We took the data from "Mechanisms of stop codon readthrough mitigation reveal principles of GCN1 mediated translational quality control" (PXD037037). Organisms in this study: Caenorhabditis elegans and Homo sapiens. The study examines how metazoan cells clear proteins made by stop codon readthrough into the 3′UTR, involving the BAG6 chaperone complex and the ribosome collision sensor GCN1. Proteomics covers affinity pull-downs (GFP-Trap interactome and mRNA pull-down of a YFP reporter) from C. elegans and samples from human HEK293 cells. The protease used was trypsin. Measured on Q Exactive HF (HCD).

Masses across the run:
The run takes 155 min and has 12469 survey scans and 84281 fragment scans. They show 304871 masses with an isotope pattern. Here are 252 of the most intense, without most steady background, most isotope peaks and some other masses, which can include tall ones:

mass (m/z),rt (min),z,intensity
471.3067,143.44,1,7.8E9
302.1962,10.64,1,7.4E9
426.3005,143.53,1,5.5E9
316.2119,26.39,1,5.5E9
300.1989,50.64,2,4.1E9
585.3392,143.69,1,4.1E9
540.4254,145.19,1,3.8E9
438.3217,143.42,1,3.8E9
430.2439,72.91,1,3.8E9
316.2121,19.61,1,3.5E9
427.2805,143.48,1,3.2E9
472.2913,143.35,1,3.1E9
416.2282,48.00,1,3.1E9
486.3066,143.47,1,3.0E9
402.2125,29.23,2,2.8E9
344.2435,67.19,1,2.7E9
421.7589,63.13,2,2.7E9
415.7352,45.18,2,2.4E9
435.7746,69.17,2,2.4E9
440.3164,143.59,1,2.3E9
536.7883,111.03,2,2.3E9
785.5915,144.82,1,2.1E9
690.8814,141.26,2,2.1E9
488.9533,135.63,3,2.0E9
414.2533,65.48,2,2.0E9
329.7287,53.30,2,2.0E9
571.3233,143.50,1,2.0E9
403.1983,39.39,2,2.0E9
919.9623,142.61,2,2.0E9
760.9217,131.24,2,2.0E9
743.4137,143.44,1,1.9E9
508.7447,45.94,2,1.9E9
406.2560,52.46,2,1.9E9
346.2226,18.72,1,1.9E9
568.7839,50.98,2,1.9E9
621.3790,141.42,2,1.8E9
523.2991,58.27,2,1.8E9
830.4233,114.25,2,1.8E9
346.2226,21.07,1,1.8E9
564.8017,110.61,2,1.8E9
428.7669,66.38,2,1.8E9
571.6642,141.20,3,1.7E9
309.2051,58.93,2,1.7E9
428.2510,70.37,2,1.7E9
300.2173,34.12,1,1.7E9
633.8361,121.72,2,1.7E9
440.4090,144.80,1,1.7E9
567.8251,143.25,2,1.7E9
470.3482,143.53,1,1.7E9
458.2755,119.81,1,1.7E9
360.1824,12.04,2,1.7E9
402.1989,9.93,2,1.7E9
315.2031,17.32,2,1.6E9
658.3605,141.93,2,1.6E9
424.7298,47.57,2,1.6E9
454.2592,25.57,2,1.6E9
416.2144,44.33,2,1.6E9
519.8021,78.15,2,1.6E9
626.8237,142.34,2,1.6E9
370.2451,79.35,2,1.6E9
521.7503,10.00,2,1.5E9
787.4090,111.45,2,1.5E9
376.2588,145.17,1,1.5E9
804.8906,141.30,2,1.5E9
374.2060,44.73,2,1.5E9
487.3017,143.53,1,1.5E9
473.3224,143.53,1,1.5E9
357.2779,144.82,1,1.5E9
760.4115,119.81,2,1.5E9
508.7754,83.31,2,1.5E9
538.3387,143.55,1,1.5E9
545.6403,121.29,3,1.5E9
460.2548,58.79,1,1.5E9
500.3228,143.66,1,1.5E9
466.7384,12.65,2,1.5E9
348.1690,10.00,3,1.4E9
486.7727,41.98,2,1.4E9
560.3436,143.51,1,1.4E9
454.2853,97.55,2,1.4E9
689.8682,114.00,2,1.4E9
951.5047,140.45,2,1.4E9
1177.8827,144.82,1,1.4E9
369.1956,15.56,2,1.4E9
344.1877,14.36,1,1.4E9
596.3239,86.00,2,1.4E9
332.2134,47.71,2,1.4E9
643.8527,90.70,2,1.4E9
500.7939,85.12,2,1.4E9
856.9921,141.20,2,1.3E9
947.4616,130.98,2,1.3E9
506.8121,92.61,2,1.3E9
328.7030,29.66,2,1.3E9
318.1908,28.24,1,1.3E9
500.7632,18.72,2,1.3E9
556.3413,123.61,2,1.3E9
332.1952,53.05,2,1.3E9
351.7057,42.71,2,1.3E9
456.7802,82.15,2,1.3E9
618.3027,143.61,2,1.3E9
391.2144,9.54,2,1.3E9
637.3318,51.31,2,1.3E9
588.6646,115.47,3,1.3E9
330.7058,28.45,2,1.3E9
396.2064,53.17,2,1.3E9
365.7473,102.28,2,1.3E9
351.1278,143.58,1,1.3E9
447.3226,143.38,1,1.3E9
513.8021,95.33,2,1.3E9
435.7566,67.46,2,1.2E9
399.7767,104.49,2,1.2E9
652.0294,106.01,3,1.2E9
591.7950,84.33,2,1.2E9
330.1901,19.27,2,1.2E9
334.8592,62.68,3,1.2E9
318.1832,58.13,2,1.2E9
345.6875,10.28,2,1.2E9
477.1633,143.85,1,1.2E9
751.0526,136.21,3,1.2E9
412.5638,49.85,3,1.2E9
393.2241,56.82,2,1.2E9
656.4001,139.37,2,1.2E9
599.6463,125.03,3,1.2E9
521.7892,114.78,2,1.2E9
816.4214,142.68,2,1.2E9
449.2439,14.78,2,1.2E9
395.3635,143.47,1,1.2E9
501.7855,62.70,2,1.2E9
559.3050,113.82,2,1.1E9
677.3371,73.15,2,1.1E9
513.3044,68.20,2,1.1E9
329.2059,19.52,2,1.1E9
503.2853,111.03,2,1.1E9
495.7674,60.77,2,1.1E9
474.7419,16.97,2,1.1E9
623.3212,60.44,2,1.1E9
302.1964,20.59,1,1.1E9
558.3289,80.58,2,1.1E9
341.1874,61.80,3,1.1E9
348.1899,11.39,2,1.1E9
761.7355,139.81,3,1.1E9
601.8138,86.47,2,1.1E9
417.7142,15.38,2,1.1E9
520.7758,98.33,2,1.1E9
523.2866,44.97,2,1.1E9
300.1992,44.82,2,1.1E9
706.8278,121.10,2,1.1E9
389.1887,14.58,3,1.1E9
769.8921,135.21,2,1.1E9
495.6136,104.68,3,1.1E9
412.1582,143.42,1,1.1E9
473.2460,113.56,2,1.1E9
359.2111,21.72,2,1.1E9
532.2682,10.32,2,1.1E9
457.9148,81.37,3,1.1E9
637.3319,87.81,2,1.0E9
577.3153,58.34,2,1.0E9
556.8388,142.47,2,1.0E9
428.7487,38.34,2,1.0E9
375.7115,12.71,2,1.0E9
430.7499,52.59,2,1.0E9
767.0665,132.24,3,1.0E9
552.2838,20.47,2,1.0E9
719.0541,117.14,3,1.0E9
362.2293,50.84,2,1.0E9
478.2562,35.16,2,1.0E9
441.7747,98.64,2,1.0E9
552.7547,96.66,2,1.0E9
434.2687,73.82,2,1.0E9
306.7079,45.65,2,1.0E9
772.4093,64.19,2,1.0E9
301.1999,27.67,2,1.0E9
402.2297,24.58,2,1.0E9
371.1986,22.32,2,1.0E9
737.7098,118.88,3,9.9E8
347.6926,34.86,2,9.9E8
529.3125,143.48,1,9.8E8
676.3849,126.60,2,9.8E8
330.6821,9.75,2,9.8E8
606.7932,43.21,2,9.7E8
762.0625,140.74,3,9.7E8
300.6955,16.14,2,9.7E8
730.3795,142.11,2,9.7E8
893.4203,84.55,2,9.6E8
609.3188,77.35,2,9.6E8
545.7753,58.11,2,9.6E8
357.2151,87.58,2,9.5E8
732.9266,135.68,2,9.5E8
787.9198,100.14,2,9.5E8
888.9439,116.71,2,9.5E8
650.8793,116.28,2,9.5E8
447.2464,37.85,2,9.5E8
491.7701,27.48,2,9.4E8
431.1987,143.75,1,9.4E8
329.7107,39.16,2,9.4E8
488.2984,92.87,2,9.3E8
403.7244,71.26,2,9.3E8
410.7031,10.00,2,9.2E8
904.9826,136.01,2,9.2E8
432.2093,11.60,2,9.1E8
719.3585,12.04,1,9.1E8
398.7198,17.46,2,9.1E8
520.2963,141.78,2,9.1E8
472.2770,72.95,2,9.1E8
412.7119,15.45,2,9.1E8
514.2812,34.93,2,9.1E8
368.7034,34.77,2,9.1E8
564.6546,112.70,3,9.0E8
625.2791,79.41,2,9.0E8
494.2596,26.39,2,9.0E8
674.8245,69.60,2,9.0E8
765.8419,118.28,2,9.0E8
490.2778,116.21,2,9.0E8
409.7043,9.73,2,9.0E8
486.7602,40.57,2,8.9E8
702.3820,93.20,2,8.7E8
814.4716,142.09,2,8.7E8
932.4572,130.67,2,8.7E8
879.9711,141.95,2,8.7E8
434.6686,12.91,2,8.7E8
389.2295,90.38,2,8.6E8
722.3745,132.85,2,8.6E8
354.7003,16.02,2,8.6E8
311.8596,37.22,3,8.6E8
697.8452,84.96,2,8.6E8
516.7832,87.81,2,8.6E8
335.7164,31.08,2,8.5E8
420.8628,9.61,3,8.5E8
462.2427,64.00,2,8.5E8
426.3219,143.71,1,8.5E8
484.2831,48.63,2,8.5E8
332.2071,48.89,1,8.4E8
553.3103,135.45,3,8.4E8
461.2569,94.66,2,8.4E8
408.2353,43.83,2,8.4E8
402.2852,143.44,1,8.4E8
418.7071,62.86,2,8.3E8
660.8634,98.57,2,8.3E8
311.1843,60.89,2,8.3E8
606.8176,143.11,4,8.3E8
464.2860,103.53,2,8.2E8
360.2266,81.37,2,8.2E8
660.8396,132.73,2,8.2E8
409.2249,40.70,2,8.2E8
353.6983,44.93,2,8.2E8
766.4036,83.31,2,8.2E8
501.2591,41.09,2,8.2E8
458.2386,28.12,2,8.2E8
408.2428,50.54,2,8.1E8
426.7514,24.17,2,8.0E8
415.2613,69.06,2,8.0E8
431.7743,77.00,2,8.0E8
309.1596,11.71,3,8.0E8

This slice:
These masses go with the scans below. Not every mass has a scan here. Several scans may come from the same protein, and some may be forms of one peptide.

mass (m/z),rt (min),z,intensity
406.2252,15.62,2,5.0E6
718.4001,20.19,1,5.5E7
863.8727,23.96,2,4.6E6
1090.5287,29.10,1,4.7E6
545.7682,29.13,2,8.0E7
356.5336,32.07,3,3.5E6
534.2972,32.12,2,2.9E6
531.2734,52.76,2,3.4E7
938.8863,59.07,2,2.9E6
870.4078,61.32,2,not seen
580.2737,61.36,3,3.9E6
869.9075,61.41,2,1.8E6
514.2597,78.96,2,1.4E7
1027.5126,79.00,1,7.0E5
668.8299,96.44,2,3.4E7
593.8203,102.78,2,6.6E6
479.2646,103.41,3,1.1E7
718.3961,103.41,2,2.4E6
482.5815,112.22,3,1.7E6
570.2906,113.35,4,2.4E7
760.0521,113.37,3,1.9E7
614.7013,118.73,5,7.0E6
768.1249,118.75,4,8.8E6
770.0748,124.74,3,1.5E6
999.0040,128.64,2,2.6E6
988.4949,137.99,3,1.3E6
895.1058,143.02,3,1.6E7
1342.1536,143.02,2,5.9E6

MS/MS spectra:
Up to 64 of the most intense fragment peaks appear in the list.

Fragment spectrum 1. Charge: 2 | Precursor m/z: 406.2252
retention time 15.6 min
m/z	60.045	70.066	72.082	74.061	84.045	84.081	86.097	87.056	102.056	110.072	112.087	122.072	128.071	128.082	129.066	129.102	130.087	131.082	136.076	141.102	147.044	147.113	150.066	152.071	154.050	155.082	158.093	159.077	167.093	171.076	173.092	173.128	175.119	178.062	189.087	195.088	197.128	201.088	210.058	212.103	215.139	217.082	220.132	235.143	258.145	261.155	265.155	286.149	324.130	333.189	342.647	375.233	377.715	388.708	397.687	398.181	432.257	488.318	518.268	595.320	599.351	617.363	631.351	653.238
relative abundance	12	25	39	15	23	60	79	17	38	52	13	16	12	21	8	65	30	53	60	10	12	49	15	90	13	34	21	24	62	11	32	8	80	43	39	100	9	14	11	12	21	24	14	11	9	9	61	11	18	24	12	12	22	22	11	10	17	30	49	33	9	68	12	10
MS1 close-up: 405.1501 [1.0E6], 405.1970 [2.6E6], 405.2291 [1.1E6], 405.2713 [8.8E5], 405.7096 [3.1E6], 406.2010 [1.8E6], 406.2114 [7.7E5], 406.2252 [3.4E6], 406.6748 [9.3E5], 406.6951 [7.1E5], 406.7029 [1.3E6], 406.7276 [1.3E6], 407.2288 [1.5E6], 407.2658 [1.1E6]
Marked peaks: 175.119 y1 | 375.233 y3 | 488.318 y4 | 617.363 y5 | 377.715 y6++ | 195.088 b2 | 324.130 b3 | 158.093 y1-NH3 | 599.351 y5-H2O | 167.093 a2 | 72.082 imm(V) | 74.061 imm(T) | 84.045 imm(E-H2O) | 86.097 imm(L/I) | 102.056 imm(E) | 110.072 imm(H) | 112.087 imm(R-NH3)
Top hit: GHELTVR (confidence 0.95)

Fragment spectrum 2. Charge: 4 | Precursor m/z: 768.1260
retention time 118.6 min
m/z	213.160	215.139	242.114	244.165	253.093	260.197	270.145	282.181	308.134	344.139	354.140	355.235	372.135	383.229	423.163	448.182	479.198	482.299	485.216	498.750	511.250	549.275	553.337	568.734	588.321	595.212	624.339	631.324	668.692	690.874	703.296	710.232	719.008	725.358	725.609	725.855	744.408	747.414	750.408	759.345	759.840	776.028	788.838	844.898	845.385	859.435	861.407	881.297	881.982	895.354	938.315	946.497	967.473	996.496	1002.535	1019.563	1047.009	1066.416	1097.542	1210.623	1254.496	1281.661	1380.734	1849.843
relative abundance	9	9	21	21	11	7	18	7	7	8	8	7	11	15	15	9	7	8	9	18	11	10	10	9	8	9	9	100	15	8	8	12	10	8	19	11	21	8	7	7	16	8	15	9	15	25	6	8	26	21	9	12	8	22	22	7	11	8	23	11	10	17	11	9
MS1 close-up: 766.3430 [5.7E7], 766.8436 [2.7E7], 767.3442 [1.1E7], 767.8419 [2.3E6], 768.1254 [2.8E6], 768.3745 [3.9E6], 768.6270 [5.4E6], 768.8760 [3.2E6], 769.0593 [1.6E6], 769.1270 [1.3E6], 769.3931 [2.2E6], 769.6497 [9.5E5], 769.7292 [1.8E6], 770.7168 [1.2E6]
Marked peaks: 260.197 y2 | 631.324 y6 | 744.408 y7 | 859.435 y8 | 996.496 y9 | 498.750 y9++ | 1097.542 y10 | 549.275 y10++ | 1210.623 y11 | 1281.661 y12 | 1380.734 y13 | 690.874 y13++ | 747.414 y14++ | 881.982 y17++ | 588.321 y17+++ | 1002.535 y20++ | 668.692 y20+++ | 725.358 y29++++ | 479.198 b5 | 881.297 b9 | 938.315 b10 | 1066.416 b11 | 788.838 b17++ | 845.385 b18++ | 776.028 b24+++ | 213.160 internal-VI | 215.139 internal-IT | 242.114 internal-P(ox)GA | 253.093 internal-HD | 270.145 internal-P(ox)GV | 308.134 internal-P(ox)GH | 354.140 internal-THD | 372.135 internal-PGGC(cam) | 383.229 internal-P(ox)GVI | 423.163 internal-P(ox)GHD | 482.299 internal-P(ox)GVIV | 485.216 internal-PGGC(cam)I | 511.250 internal-P(ox)GAP(ox)GV | 553.337 internal-P(ox)GVIVA | 595.212 internal-P(ox)GHDGD | 725.609 y29++++ M+1 | 725.855 y29++++ M+2
Top hit: GNP(ox)GHDGDDGKP(ox)GAP(ox)GVIVAITHDIPGGC(cam)IK (confidence 0.65)

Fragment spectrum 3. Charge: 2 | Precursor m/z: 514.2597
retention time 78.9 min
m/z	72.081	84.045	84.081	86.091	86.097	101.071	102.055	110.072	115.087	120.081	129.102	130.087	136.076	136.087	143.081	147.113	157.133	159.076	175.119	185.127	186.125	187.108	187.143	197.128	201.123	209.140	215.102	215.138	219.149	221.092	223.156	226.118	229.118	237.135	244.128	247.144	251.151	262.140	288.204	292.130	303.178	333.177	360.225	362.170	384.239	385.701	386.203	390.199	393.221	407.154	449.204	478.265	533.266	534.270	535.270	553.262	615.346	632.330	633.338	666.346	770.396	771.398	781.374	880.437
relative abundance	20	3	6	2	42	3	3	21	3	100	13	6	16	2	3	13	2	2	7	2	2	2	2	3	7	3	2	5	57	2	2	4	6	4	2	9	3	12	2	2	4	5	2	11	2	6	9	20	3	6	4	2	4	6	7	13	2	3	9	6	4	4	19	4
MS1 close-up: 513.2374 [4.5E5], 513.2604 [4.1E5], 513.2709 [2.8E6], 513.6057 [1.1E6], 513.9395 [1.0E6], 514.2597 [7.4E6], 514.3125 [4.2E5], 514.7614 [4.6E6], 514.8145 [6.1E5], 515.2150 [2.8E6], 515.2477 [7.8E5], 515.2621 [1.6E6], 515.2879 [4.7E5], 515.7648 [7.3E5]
Marked peaks: 147.113 y1 | 262.140 y2 | 333.177 y3 | 390.199 y4 | 553.262 y5 | 666.346 y6 | 781.374 y7 | 880.437 y8 | 247.144 b2 | 362.170 b3 | 129.102 y1-H2O | 130.087 y1-NH3 | 244.128 y2-H2O | 219.149 a2 | 187.108 internal-VD-CO | 201.123 internal-DL-CO | 215.102 internal-VD | 221.092 internal-YG | 229.118 internal-DL | 292.130 internal-YGA | 407.154 internal-YGAD | 449.204 internal-DLYG | 72.081 imm(V) | 84.081 imm(K-NH3) | 86.097 imm(L/I) | 120.081 imm(F) | 136.076 imm(Y)
Top hit: FVDLYGADK (confidence 0.99)

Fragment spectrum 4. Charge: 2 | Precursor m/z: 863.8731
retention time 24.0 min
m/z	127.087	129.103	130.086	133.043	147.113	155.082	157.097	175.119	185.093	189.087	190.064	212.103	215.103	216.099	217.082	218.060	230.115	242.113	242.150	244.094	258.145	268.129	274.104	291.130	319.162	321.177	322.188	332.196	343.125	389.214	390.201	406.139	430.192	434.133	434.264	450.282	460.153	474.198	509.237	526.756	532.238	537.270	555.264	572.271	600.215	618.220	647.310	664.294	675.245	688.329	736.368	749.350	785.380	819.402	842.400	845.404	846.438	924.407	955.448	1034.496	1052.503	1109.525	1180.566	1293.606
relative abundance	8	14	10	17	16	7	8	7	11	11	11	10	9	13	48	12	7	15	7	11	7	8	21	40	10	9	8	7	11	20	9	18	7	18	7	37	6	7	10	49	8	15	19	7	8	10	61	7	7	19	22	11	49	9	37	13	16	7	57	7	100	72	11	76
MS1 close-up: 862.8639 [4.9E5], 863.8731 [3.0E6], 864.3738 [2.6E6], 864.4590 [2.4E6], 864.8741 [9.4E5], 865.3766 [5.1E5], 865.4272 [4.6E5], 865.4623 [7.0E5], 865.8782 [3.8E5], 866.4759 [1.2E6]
Marked peaks: 147.113 y1 | 332.196 y3 | 389.214 y4 | 688.329 y7 | 785.380 y8 | 842.400 y9 | 955.448 y10 | 1052.503 y11 | 526.756 y11++ | 1109.525 y12 | 555.264 y12++ | 1180.566 y13 | 1293.606 y14 | 647.310 y14++ | 217.082 b2 | 274.104 b3 | 434.133 b4 | 618.220 b6 | 675.245 b7 | 129.103 y1-H2O | 130.086 y1-NH3 | 258.145 y2-NH3 | 1034.496 y11-H2O | 600.215 b6-H2O | 189.087 a2 | 406.139 a4 | 127.087 internal-GP-CO | 155.082 internal-GP | 157.097 internal-P(ox)A-CO | 185.093 internal-P(ox)A | 190.064 internal-GC(cam)-CO | 218.060 internal-GC(cam) | 242.113 internal-P(ox)AG | 244.094 internal-GEG | 268.129 internal-GPP(ox) | 460.153 internal-EGC(cam)P(ox) | 509.237 internal-P(ox)AGPP(ox)G | 133.043 imm(C(cam))
Top hit: SEGC(cam)P(ox)AGPP(ox)GPP(ox)GEGGQK (confidence 0.75)

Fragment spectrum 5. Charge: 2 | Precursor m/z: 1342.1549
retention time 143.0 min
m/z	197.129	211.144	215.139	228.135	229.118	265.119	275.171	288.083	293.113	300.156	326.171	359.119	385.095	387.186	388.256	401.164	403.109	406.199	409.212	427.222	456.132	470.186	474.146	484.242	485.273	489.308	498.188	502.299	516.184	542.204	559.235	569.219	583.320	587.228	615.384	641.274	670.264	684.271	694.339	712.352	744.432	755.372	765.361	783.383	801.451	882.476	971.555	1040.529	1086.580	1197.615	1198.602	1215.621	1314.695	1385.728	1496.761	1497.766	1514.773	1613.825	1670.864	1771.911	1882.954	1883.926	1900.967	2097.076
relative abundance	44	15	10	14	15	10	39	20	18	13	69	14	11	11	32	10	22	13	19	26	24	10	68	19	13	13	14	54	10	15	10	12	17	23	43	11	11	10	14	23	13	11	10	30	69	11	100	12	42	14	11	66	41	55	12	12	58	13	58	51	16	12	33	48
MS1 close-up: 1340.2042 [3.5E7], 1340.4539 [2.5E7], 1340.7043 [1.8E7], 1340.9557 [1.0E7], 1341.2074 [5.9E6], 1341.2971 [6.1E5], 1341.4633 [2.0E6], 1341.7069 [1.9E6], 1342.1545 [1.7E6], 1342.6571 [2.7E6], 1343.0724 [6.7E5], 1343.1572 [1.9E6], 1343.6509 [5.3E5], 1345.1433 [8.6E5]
Marked peaks: 275.171 y3 | 388.256 y4 | 502.299 y5 | 615.384 y6 | 744.432 y7 | 801.451 y8 | 971.555 y10 | 1086.580 y11 | 1215.621 y12 | 1314.695 y13 | 1385.728 y14 | 1514.773 y15 | 1613.825 y16 | 1670.864 y17 | 1771.911 y18 | 1900.967 y19 | 2097.076 y21 | 229.118 b2 | 401.164 b4 | 587.228 b6 | 485.273 y5-NH3 | 1197.615 y12-H2O | 1198.602 y12-NH3 | 1496.761 y15-H2O | 1882.954 y19-H2O | 1883.926 y19-NH3 | 1040.529 y21-NH3++ | 498.188 b5-H2O | 569.219 b6-H2O | 559.235 a6 | 197.129 internal-PV | 228.135 internal-LN | 288.083 internal-DGD | 300.156 internal-VEA | 326.171 internal-PVE | 359.119 internal-GDDA | 387.186 internal-VETG | 403.109 internal-DGDD | 427.222 internal-PVET | 484.242 internal-PVETG | 1497.766 y15-H2O M+1
Top hit: IDGDDAPVETGVEAVEDGLGELNLGAK (confidence 0.99)

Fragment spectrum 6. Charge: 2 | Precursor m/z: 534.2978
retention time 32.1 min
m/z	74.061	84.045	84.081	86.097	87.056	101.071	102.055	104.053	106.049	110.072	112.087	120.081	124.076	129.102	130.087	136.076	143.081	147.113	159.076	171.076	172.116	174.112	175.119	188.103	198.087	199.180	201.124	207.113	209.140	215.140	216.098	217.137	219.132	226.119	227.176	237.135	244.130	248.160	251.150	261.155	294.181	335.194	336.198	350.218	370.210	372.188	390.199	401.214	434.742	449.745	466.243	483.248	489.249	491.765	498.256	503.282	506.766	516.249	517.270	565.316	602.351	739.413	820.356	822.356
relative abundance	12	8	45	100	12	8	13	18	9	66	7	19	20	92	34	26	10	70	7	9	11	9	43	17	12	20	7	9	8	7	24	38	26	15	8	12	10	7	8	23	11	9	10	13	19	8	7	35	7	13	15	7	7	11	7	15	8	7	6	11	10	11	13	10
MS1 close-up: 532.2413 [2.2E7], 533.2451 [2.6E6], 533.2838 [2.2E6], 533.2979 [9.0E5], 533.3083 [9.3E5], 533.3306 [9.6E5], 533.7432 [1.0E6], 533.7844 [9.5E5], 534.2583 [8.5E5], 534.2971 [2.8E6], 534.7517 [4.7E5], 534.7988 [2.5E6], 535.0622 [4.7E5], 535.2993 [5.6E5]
Marked peaks: 147.113 y1 | 261.155 y2 | 390.199 y3 | 503.282 y4 | 602.351 y5 | 739.413 y6 | 370.210 y6++ | 216.098 b2 | 466.243 b4 | 565.316 b5 | 129.102 y1-H2O | 130.087 y1-NH3 | 244.130 y2-NH3 | 372.188 y3-H2O | 198.087 b2-H2O | 87.056 a1 | 188.103 a2 | 350.218 internal-LHV | 74.061 imm(T) | 84.045 imm(E-H2O) | 84.081 imm(K-NH3) | 86.097 imm(L/I) | 102.055 imm(E) | 110.072 imm(H)
Top hit: NTLHVIENK (confidence 0.99)

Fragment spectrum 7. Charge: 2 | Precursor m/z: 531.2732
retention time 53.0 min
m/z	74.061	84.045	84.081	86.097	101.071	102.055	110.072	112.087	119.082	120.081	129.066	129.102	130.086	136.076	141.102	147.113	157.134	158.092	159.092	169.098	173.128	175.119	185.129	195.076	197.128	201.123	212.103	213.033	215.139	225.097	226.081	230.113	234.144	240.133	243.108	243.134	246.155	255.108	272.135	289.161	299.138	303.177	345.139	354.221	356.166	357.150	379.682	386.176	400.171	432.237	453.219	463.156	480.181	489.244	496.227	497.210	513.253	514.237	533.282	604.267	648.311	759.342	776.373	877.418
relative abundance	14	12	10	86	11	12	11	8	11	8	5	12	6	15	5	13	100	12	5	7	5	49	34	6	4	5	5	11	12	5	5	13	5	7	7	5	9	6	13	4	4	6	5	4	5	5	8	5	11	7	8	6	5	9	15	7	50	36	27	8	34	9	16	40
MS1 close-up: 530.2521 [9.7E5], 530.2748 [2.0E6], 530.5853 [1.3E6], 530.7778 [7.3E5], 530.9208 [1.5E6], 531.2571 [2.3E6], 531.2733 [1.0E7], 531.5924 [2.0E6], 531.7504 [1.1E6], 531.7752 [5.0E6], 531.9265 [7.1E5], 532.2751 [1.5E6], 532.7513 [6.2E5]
Marked peaks: 175.119 y1 | 246.155 y2 | 432.237 y3 | 533.282 y4 | 648.311 y5 | 776.373 y6 | 877.418 y7 | 185.129 b2 | 158.092 y1-NH3 | 759.342 y6-NH3 | 379.682 y6-H2O++ | 157.134 a2 | 197.128 internal-IT-H2O | 212.103 internal-TQ-H2O | 215.139 internal-IT | 230.113 internal-TQ | 345.139 internal-TQD | 74.061 imm(T) | 84.045 imm(Q-NH3) | 86.097 imm(L/I) | 101.071 imm(Q) | 112.087 imm(R-NH3) | 159.092 imm(W)
Top hit: AITQDTWAR (confidence 0.99)

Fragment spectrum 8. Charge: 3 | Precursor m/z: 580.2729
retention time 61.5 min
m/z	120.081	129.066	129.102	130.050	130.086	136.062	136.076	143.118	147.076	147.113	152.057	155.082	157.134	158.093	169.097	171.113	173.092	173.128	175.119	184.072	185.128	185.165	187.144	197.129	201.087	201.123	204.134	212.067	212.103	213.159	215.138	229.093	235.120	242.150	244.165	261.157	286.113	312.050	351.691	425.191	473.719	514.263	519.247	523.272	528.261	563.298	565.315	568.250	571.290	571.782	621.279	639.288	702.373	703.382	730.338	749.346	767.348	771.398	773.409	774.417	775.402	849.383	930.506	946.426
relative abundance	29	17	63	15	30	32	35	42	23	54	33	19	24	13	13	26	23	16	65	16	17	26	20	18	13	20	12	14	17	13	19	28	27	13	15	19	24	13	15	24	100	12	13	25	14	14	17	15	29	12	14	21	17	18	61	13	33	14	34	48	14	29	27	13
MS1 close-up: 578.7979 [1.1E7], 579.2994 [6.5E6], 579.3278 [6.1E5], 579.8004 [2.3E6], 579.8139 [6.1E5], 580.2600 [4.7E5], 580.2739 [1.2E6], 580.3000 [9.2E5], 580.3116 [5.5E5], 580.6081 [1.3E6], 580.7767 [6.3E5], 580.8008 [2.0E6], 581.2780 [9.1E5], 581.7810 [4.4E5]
Marked peaks: 147.113 y1 | 261.157 y2 | 519.247 y4 | 730.338 y6 | 235.120 b2 | 568.250 b5 | 639.288 b6 | 767.348 b7 | 129.102 y1-H2O | 130.086 y1-NH3 | 621.279 b6-H2O | 749.346 b7-H2O | 120.081 imm(F)
Top hit: HPGFEAQLEPNEENK (confidence 0.99)

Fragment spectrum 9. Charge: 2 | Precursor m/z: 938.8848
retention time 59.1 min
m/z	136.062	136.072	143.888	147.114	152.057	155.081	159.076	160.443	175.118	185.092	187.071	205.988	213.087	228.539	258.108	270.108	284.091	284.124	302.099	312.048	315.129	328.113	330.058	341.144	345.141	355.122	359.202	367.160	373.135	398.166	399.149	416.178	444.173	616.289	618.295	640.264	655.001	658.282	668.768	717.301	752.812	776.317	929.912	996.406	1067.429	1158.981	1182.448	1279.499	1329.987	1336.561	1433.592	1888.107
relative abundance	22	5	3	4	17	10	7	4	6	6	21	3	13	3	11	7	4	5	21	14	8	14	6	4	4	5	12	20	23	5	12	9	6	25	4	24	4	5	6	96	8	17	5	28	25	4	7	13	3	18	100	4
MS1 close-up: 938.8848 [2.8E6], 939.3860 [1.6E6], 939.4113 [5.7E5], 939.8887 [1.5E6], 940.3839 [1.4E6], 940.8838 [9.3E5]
Marked peaks: 175.118 y1 | 359.202 y3 | 616.289 y5 | 776.317 y6 | 996.406 y8 | 1067.429 y9 | 1182.448 y10 | 1279.499 y11 | 640.264 y11++ | 1336.561 y12 | 668.768 y12++ | 1433.592 y13 | 717.301 y13++ | 752.812 y14++ | 187.071 b2 | 302.099 b3 | 373.135 b4 | 444.173 b5 | 284.091 b3-H2O | 355.122 b4-H2O | 159.076 a2 | 345.141 a4 | 416.178 a5 | 155.081 internal-PG | 185.092 internal-PS | 213.087 internal-PD | 258.108 internal-DAA | 270.108 internal-GPD | 284.124 internal-PDA | 341.144 internal-GPDA | 367.160 internal-PGPD
Top hit: GEDAAPGPDAGYC(cam)PC(cam)PSR (confidence 0.99)

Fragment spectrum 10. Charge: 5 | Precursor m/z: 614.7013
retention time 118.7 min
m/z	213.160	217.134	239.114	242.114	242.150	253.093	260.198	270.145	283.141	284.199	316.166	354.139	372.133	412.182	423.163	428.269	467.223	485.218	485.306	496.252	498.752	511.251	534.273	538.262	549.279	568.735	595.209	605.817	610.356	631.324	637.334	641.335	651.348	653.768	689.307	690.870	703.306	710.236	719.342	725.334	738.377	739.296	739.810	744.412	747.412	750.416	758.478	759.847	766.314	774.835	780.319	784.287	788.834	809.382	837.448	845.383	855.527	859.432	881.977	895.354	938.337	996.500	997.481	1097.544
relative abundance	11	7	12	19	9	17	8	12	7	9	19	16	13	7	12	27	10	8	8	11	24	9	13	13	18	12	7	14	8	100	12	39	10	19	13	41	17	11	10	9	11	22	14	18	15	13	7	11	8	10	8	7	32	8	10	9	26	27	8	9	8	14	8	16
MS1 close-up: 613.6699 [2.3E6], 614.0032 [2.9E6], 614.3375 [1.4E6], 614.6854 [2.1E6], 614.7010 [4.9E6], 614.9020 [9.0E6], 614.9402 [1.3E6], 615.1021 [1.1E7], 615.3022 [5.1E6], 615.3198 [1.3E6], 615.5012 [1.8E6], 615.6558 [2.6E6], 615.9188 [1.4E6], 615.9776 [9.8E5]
Marked peaks: 260.198 y2 | 534.273 y5 | 631.324 y6 | 316.166 y6++ | 744.412 y7 | 859.432 y8 | 996.500 y9 | 498.752 y9++ | 1097.544 y10 | 549.279 y10++ | 605.817 y11++ | 641.335 y12++ | 690.870 y13++ | 747.412 y14++ | 881.977 y17++ | 938.337 b10 | 739.296 b16++ | 788.834 b17++ | 845.383 b18++ | 780.319 b17-NH3++ | 213.160 internal-VI | 239.114 internal-TH | 242.114 internal-P(ox)GA | 242.150 internal-KP(ox) | 253.093 internal-HD | 270.145 internal-P(ox)GV | 284.199 internal-IVA | 354.139 internal-THD | 372.133 internal-PGGC(cam) | 412.182 internal-P(ox)GAP(ox)G | 423.163 internal-P(ox)GHD | 467.223 internal-ITHD | 485.218 internal-PGGC(cam)I | 511.251 internal-P(ox)GAP(ox)GV | 595.209 internal-P(ox)GHDGD
Top hit: GNP(ox)GHDGDDGKP(ox)GAP(ox)GVIVAITHDIPGGC(cam)IK (confidence 0.30)

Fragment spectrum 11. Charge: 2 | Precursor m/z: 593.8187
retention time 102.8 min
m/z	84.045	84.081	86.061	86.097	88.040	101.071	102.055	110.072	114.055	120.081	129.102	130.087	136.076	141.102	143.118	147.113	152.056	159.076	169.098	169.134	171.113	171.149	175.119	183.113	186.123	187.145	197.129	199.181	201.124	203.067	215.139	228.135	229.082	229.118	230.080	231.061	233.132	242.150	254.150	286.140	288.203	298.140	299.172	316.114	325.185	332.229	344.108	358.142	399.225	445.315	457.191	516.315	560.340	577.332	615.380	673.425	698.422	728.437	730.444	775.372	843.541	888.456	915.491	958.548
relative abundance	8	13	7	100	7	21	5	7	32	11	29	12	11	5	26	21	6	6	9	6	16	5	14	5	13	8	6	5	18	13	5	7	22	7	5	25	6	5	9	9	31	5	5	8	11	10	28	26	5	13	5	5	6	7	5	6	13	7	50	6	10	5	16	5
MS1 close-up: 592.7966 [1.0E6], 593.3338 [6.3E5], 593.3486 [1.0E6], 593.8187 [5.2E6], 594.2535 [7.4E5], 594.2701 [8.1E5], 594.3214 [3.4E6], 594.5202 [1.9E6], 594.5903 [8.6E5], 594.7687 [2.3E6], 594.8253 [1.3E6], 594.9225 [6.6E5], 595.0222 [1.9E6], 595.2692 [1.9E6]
Marked peaks: 147.113 y1 | 332.229 y3 | 445.315 y4 | 560.340 y5 | 673.425 y6 | 730.444 y7 | 958.548 y9 | 114.055 b1 | 229.082 b2 | 344.108 b3 | 457.191 b4 | 129.102 y1-H2O | 130.087 y1-NH3 | 86.061 a1 | 316.114 a3 | 143.118 internal-LG-CO | 171.113 internal-LG | 186.123 internal-GK | 201.124 internal-DL-CO | 203.067 internal-DD-CO | 229.118 internal-DL | 231.061 internal-DD | 286.140 internal-DLG | 399.225 internal-DLGL | 84.081 imm(K-NH3) | 86.097 imm(L/I) | 88.040 imm(D)
Top hit: (ac)-ADDLGLDLGKK (confidence 0.99)

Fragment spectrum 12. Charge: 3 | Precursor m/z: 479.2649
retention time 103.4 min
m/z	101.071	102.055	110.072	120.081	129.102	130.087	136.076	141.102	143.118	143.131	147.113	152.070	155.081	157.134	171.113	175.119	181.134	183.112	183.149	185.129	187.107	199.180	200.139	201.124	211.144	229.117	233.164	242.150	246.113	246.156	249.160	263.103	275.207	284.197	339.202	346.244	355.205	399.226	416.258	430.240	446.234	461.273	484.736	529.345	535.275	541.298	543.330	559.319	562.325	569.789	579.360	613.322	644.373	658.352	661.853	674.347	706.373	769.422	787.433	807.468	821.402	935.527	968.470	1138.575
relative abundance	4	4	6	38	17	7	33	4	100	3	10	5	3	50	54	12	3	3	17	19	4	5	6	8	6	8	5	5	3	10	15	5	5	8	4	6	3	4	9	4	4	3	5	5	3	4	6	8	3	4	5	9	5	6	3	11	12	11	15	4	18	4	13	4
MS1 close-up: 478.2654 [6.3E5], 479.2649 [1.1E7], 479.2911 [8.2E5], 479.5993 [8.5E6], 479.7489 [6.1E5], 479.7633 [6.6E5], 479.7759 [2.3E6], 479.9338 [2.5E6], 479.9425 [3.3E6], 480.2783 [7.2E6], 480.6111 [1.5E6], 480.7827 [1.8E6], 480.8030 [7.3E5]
Marked peaks: 147.113 y1 | 275.207 y2 | 346.244 y3 | 461.273 y4 | 562.325 y5 | 706.373 y7 | 821.402 y8 | 968.470 y9 | 484.736 y9++ | 1138.575 y11 | 569.789 y11++ | 185.129 b2 | 787.433 b8 | 129.102 y1-H2O | 130.087 y1-NH3 | 769.422 b8-H2O | 157.134 a2 | 284.197 internal-LIG | 120.081 imm(F)
Top hit: ALIGLFDGSTDAKK (confidence 0.99)

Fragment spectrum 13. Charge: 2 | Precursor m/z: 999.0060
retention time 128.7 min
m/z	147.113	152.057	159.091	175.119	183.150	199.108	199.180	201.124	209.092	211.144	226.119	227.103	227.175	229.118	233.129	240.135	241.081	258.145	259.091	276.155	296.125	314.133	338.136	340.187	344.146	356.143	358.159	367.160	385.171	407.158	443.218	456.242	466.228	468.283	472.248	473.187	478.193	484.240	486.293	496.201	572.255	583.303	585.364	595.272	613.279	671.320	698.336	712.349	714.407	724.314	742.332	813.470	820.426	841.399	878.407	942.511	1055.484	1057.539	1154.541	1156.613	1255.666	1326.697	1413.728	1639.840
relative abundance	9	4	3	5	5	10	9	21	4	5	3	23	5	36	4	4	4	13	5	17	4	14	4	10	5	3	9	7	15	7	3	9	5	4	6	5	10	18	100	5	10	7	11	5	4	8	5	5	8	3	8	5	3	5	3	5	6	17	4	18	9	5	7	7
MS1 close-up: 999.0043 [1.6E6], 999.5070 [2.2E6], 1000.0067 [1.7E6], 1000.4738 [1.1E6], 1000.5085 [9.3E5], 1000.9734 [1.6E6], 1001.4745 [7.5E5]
Marked peaks: 147.113 y1 | 276.155 y2 | 486.293 y4 | 585.364 y5 | 714.407 y6 | 813.470 y7 | 942.511 y8 | 1057.539 y9 | 1156.613 y10 | 1255.666 y11 | 1326.697 y12 | 1413.728 y13 | 1639.840 y15 | 820.426 y15++ | 229.118 b2 | 358.159 b3 | 742.332 b7 | 841.399 b8 | 1055.484 b10 | 258.145 y2-H2O | 468.283 y4-H2O | 724.314 b7-H2O | 201.124 a2 | 183.150 internal-PI-CO | 199.108 internal-EP-CO | 209.092 internal-EP-H2O | 211.144 internal-PI | 227.103 internal-EP | 241.081 internal-EE-H2O | 259.091 internal-EE | 296.125 internal-PES-H2O | 314.133 internal-PES | 338.136 internal-EEP-H2O | 340.187 internal-PIE | 344.146 internal-VDE | 356.143 internal-EEP | 385.171 internal-PESA | 473.187 internal-DEVE | 484.240 internal-PESAV
Top hit: VEEPESAVVDEVEVPIEK (confidence 0.99)

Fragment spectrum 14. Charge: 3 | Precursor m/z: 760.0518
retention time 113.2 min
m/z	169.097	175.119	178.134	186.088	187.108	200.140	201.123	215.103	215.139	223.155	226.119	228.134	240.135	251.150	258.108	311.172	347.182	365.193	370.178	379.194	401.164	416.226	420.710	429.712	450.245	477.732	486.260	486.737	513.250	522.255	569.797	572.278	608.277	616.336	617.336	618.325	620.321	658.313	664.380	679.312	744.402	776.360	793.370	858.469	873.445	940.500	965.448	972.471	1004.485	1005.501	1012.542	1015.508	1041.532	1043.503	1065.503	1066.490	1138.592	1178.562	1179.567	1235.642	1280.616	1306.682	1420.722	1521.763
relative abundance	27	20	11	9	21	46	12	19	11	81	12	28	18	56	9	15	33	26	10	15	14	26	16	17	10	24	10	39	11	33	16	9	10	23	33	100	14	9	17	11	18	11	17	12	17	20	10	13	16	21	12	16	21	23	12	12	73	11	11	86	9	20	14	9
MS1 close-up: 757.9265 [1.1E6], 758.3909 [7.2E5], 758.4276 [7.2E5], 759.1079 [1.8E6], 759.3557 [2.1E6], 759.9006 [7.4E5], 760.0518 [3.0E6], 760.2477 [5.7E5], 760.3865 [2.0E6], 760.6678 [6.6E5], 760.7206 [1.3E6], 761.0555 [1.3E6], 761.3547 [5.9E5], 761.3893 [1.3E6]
Marked peaks: 175.119 y1 | 450.245 y4 | 664.380 y6 | 940.500 y8 | 1041.532 y9 | 1138.592 y10 | 569.797 y10++ | 1235.642 y11 | 618.325 y11++ | 1306.682 y12 | 1420.722 y13 | 1521.763 y14 | 251.150 b2 | 365.193 b3 | 620.321 b6 | 379.194 b7++ | 429.712 b8++ | 972.471 b9 | 486.737 b9++ | 1043.503 b10 | 522.255 b10++ | 1005.501 y19-H2O++ | 347.182 b3-H2O | 420.710 b8-H2O++ | 477.732 b9-H2O++ | 513.250 b10-H2O++ | 223.155 a2 | 1015.508 a10 | 169.097 internal-AP | 186.088 internal-NA | 200.140 internal-IN-CO | 215.139 internal-TL | 228.134 internal-IN | 608.277 internal-PTGHTN
Top hit: HINPTGHTNAPPTFETLFGAR (confidence 0.99)

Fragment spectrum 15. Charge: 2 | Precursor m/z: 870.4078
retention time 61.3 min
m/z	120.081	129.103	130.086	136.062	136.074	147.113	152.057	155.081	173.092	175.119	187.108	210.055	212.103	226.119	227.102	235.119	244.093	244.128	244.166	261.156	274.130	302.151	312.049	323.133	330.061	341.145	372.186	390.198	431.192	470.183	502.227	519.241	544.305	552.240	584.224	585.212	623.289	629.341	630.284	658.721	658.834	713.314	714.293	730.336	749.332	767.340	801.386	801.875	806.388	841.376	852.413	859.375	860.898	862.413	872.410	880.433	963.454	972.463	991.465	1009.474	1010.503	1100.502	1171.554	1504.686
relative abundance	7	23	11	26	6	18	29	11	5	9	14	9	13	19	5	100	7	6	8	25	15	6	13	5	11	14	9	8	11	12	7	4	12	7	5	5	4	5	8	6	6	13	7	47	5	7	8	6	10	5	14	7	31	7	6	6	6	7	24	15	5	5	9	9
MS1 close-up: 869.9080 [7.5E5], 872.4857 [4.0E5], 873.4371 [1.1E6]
Marked peaks: 147.113 y1 | 261.156 y2 | 390.198 y3 | 519.241 y4 | 730.336 y6 | 859.375 y7 | 972.463 y8 | 1171.554 y10 | 1504.686 y13 | 235.119 b2 | 767.340 b7 | 880.433 b8 | 1009.474 b9 | 129.103 y1-H2O | 130.086 y1-NH3 | 244.128 y2-NH3 | 372.186 y3-H2O | 713.314 y6-NH3 | 841.376 y7-H2O | 274.130 b3-H2O | 749.332 b7-H2O | 862.413 b8-H2O | 991.465 b9-H2O | 860.898 parent-H2O++ | 155.081 internal-PG | 212.103 internal-PN | 227.102 internal-EP | 244.093 internal-NE | 302.151 internal-PGF | 323.133 internal-EPN-H2O | 341.145 internal-EPN | 431.192 internal-PGFE | 502.227 internal-PGFEA | 630.284 internal-PGFEAQ | 120.081 imm(F)
Top hit: HPGFEAQLEPNEENK isolated at M+1 (confidence 0.99)

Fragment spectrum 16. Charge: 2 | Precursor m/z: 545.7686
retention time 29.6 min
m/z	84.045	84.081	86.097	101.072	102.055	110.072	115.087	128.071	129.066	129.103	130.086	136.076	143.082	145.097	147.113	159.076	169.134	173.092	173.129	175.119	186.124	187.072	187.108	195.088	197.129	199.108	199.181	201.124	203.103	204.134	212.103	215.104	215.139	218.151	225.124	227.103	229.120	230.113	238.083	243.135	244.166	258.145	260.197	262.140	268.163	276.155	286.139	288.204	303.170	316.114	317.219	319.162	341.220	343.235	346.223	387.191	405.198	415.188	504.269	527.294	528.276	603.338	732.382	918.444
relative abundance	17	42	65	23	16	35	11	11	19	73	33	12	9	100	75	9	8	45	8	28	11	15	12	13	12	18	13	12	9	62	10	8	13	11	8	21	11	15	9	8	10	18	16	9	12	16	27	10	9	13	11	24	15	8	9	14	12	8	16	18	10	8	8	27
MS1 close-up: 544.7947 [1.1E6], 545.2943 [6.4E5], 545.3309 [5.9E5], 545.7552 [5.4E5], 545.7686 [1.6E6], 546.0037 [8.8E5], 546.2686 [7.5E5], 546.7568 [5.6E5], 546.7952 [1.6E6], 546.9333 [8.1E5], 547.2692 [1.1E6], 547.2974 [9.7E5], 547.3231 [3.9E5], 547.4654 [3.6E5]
Marked peaks: 147.113 y1 | 276.155 y2 | 405.198 y3 | 504.269 y4 | 603.338 y5 | 732.382 y6 | 918.444 y8 | 173.092 b2 | 230.113 b3 | 129.103 y1-H2O | 130.086 y1-NH3 | 258.145 y2-H2O | 387.191 y3-H2O | 212.103 b3-H2O | 145.097 a2 | 316.114 internal-GEE | 84.045 imm(E-H2O) | 84.081 imm(K-NH3) | 102.055 imm(E)
Top hit: TAGEEVVEEK (confidence 0.99)

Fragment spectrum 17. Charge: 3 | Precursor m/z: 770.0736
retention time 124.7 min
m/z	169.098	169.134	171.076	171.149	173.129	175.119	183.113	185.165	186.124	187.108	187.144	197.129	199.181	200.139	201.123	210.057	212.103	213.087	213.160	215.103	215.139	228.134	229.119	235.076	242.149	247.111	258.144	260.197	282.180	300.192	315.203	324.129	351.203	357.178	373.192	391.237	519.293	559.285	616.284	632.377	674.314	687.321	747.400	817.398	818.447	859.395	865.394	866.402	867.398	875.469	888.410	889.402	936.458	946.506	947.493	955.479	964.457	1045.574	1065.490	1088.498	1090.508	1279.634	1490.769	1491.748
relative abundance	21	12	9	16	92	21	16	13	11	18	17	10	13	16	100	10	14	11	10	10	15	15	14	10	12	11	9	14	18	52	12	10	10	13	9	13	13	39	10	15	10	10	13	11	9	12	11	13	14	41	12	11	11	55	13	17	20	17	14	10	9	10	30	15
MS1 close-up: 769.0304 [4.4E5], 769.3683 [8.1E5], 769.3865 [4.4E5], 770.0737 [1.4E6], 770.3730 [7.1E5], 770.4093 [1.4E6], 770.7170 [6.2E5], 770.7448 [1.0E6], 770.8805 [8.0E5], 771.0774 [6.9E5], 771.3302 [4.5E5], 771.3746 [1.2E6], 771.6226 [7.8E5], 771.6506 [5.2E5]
Marked peaks: 260.197 y2 | 391.237 y3 | 519.293 y4 | 632.377 y5 | 747.400 y6 | 875.469 y8 | 946.506 y9 | 1045.574 y10 | 955.479 y18++ | 201.123 b2 | 300.192 b3 | 818.447 b8 | 1490.769 b15 | 183.113 b2-H2O | 282.180 b3-H2O | 173.129 a2 | 185.165 internal-IV-CO | 186.124 internal-GK | 212.103 internal-PN | 213.160 internal-IV | 228.134 internal-VAG | 229.119 internal-DI | 235.076 internal-M(ox)S | 242.149 internal-IQ | 247.111 internal-VM(ox) | 357.178 internal-DIQ | 373.192 internal-IQM
Top hit: SIVVM(ox)SGKPNSFVAGADIQMIK (confidence 0.99)

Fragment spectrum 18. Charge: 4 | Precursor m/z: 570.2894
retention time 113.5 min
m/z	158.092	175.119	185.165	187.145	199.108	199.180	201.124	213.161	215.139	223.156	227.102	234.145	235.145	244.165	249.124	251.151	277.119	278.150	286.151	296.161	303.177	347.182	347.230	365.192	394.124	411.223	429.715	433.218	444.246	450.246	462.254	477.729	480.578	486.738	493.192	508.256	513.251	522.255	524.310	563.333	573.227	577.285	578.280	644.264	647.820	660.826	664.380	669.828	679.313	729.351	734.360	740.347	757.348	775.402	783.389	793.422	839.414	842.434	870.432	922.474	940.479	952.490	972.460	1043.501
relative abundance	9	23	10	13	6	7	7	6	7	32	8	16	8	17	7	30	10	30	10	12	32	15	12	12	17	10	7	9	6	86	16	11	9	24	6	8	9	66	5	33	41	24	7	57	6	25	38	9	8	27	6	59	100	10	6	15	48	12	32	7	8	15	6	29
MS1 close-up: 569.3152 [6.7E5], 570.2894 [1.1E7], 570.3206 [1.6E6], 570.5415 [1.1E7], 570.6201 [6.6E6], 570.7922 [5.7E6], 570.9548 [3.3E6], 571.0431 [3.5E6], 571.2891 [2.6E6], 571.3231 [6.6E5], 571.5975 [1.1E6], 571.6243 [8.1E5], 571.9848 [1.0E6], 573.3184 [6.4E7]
The same neutral mass as scan 14, at another charge and at about the same time. Shared peaks include scan 14's b9, b9++, b10, b10++, y1, y4, y6 and y8.
Marked peaks: 175.119 y1 | 303.177 y3 | 450.246 y4 | 563.333 y5 | 664.380 y6 | 793.422 y7 | 940.479 y8 | 251.151 b2 | 365.192 b3 | 429.715 b8++ | 972.460 b9 | 486.738 b9++ | 1043.501 b10 | 522.255 b10++ | 669.828 b13++ | 158.092 y1-NH3 | 286.151 y3-NH3 | 433.218 y4-NH3 | 775.402 y7-H2O | 922.474 y8-H2O | 347.182 b3-H2O | 740.347 b7-NH3 | 477.729 b9-H2O++ | 513.251 b10-H2O++ | 660.826 b13-H2O++ | 734.360 b14-H2O++ | 223.156 a2 | 187.145 internal-TL-CO | 199.108 internal-PT | 215.139 internal-TL | 249.124 internal-TF | 277.119 internal-FE | 278.150 internal-PPT-H2O | 296.161 internal-PPT
Top hit: HINPTGHTNAPPTFETLFGAR (confidence 0.99)

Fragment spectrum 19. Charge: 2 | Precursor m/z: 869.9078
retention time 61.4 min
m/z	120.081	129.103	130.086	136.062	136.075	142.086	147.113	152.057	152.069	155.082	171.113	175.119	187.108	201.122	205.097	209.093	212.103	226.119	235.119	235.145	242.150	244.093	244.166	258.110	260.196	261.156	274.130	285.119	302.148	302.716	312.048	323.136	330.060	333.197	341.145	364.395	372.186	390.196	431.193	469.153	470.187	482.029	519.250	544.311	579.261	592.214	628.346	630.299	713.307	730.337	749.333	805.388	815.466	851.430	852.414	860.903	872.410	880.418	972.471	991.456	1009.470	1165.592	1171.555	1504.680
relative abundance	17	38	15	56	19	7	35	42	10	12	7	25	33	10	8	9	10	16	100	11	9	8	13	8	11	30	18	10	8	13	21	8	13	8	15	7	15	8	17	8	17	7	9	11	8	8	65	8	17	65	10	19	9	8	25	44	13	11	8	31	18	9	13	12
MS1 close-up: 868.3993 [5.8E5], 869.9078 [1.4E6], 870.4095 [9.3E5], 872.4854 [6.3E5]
Same neutral mass as scan 8, in a different charge state and at about the same time. Recurring here: that scan's b2, y1, y2, y4 and y6.
Marked peaks: 147.113 y1 | 261.156 y2 | 390.196 y3 | 519.250 y4 | 730.337 y6 | 972.471 y8 | 1171.555 y10 | 1504.680 y13 | 235.119 b2 | 880.418 b8 | 1009.470 b9 | 129.103 y1-H2O | 130.086 y1-NH3 | 372.186 y3-H2O | 713.307 y6-NH3 | 274.130 b3-H2O | 749.333 b7-H2O | 991.456 b9-H2O | 860.903 parent-H2O++ | 155.082 internal-PG | 205.097 internal-GF | 212.103 internal-PN | 242.150 internal-QL | 244.093 internal-NE | 302.148 internal-PGF | 323.136 internal-EPN-H2O | 341.145 internal-EPN | 431.193 internal-PGFE | 470.187 internal-EPNE | 120.081 imm(F)
Top hit: HPGFEAQLEPNEENK (confidence 0.99)

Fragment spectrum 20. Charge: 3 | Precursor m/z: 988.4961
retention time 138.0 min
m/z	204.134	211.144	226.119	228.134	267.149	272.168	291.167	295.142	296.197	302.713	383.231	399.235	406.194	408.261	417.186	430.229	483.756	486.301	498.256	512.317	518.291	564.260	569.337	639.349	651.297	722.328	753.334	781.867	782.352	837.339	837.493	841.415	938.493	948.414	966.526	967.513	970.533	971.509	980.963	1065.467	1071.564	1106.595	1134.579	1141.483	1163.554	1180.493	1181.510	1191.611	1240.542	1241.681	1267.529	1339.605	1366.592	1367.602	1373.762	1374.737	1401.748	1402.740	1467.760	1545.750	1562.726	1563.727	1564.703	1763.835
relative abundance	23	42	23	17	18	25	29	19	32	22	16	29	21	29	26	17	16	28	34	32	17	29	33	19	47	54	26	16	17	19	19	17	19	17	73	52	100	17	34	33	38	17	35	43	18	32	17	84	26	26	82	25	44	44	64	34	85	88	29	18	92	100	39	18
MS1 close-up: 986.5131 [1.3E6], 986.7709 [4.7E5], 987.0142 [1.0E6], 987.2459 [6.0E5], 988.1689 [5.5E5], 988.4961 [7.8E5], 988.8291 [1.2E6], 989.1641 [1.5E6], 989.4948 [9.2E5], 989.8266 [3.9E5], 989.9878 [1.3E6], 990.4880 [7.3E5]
Marked peaks: 204.134 y2 | 291.167 y3 | 406.194 y4 | 564.260 y6 | 651.297 y7 | 722.328 y8 | 1065.467 y11 | 1180.493 y12 | 1267.529 y13 | 1366.592 y14 | 1562.726 y16 | 781.867 y16++ | 399.235 b3 | 512.317 b4 | 569.337 b5 | 483.756 b9++ | 1134.579 b11 | 1191.611 b12 | 1401.748 b14 | 1106.595 a11 | 1373.762 a14 | 226.119 internal-PAG | 296.197 internal-PVV | 383.231 internal-PVVS | 498.256 internal-PVVSD | 1367.602 y14 M+1 | 1402.740 b14 M+1 | 1563.727 y16 M+1
Top hit: RLEIGPGNEPAGPLPVVSDVEDASSADSGK (confidence 0.99)

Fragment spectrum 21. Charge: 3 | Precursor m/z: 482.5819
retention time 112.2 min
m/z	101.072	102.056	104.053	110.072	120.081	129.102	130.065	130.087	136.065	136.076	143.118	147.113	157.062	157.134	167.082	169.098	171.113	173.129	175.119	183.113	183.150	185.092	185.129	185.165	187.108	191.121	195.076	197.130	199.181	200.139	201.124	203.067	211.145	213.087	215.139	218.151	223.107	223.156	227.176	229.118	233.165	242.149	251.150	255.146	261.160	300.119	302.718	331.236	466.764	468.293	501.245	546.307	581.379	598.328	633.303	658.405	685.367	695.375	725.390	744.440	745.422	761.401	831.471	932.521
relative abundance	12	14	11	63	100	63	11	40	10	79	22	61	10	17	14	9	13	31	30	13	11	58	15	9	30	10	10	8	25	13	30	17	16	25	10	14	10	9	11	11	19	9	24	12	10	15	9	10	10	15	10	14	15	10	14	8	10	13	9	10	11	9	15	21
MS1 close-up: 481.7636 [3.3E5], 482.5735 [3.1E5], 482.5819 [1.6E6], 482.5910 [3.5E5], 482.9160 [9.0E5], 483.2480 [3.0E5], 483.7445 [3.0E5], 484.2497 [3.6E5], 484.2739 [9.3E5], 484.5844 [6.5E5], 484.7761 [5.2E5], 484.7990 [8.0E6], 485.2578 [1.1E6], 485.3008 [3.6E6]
Marked peaks: 147.113 y1 | 218.151 y2 | 331.236 y3 | 468.293 y4 | 581.379 y5 | 744.440 y6 | 831.471 y7 | 932.521 y8 | 466.764 y8++ | 213.087 b2 | 300.119 b3 | 129.102 y1-H2O | 130.087 y1-NH3 | 200.139 y2-H2O | 201.124 y2-NH3 | 195.076 b2-H2O | 185.092 a2 | 501.245 internal-SYLH | 110.072 imm(H) | 136.076 imm(Y)
Top hit: DPSDVTSYLHLAK (confidence 0.99)

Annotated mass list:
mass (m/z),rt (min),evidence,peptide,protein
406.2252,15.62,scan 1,GHELTVR,ostb-1
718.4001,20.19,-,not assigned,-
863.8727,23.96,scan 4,SEGC(cam)P(ox)AGPP(ox)GPP(ox)GEGGQK (uncertain),"col-19, if the peptide is right"
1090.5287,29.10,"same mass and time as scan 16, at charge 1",TAGEEVVEEK,eif-2beta
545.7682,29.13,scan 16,TAGEEVVEEK,eif-2beta
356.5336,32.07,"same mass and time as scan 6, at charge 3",NTLHVIENK,TPR_REGION domain-containing protein (Q93410)
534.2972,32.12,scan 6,NTLHVIENK,TPR_REGION domain-containing protein (Q93410)
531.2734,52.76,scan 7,AITQDTWAR,col-19
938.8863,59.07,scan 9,GEDAAPGPDAGYC(cam)PC(cam)PSR,col-19
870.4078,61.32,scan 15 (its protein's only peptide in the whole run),HPGFEAQLEPNEENK isolated at M+1,Uncharacterized protein (Q9XXF0) (rests on one peptide)
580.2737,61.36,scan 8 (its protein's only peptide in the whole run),HPGFEAQLEPNEENK,Uncharacterized protein (Q9XXF0) (rests on one peptide)
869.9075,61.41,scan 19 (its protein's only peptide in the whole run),HPGFEAQLEPNEENK,Uncharacterized protein (Q9XXF0) (rests on one peptide)
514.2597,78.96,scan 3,FVDLYGADK,ech-1.2
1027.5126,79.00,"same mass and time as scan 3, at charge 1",FVDLYGADK,ech-1.2
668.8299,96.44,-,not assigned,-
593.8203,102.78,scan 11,(ac)-ADDLGLDLGKK,eif-2beta
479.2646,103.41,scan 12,ALIGLFDGSTDAKK,ech-1.2
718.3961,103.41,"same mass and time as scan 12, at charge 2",ALIGLFDGSTDAKK,ech-1.2
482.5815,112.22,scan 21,DPSDVTSYLHLAK,TPR_REGION domain-containing protein (Q93410)
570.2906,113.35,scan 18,HINPTGHTNAPPTFETLFGAR,col-19
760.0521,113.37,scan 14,HINPTGHTNAPPTFETLFGAR,col-19
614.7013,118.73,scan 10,GNP(ox)GHDGDDGKP(ox)GAP(ox)GVIVAITHDIPGGC(cam)IK (only a guess),"col-19, if the peptide is right"
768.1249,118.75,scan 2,GNP(ox)GHDGDDGKP(ox)GAP(ox)GVIVAITHDIPGGC(cam)IK (uncertain),"col-19, if the peptide is right"
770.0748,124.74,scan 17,SIVVM(ox)SGKPNSFVAGADIQMIK,ech-1.2
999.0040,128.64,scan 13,VEEPESAVVDEVEVPIEK,TPR_REGION domain-containing protein (Q93410)
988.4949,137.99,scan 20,RLEIGPGNEPAGPLPVVSDVEDASSADSGK,TPR_REGION domain-containing protein (Q93410)
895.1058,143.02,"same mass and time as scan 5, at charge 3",IDGDDAPVETGVEAVEDGLGELNLGAK,eif-2beta
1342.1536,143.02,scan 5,IDGDDAPVETGVEAVEDGLGELNLGAK,eif-2beta

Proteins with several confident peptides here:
- Scans 3, 12 and 17: 3 peptides of Trifunctional enzyme subunit alpha, mitochondrial (ech-1.2, Q9GYT0). These scans cover residues 105-126, 356-369 and 738-746 of its 781 residues.
- Scans 5, 11 and 16: 3 peptides of Eukaryotic translation initiation factor 2 subunit 2 (eif-2beta, Q21230). These scans cover residues 2-12, 21-47 and 55-64 of its 250 residues.
- Scans 6, 13, 20 and 21: 4 peptides of TPR_REGION domain-containing protein (CELE_D2005.4, Q93410). These scans cover residues 41-67, 552-581 and 762-774 of its 1048 residues.
- Scans 7, 9, 14 and 18: 3 peptides of Cuticle collagen 19 (col-19, P18835). These scans cover residues 46-54, 59-79 and 267-284 of its 289 residues. Scans 2, 4 and 10 may belong here too.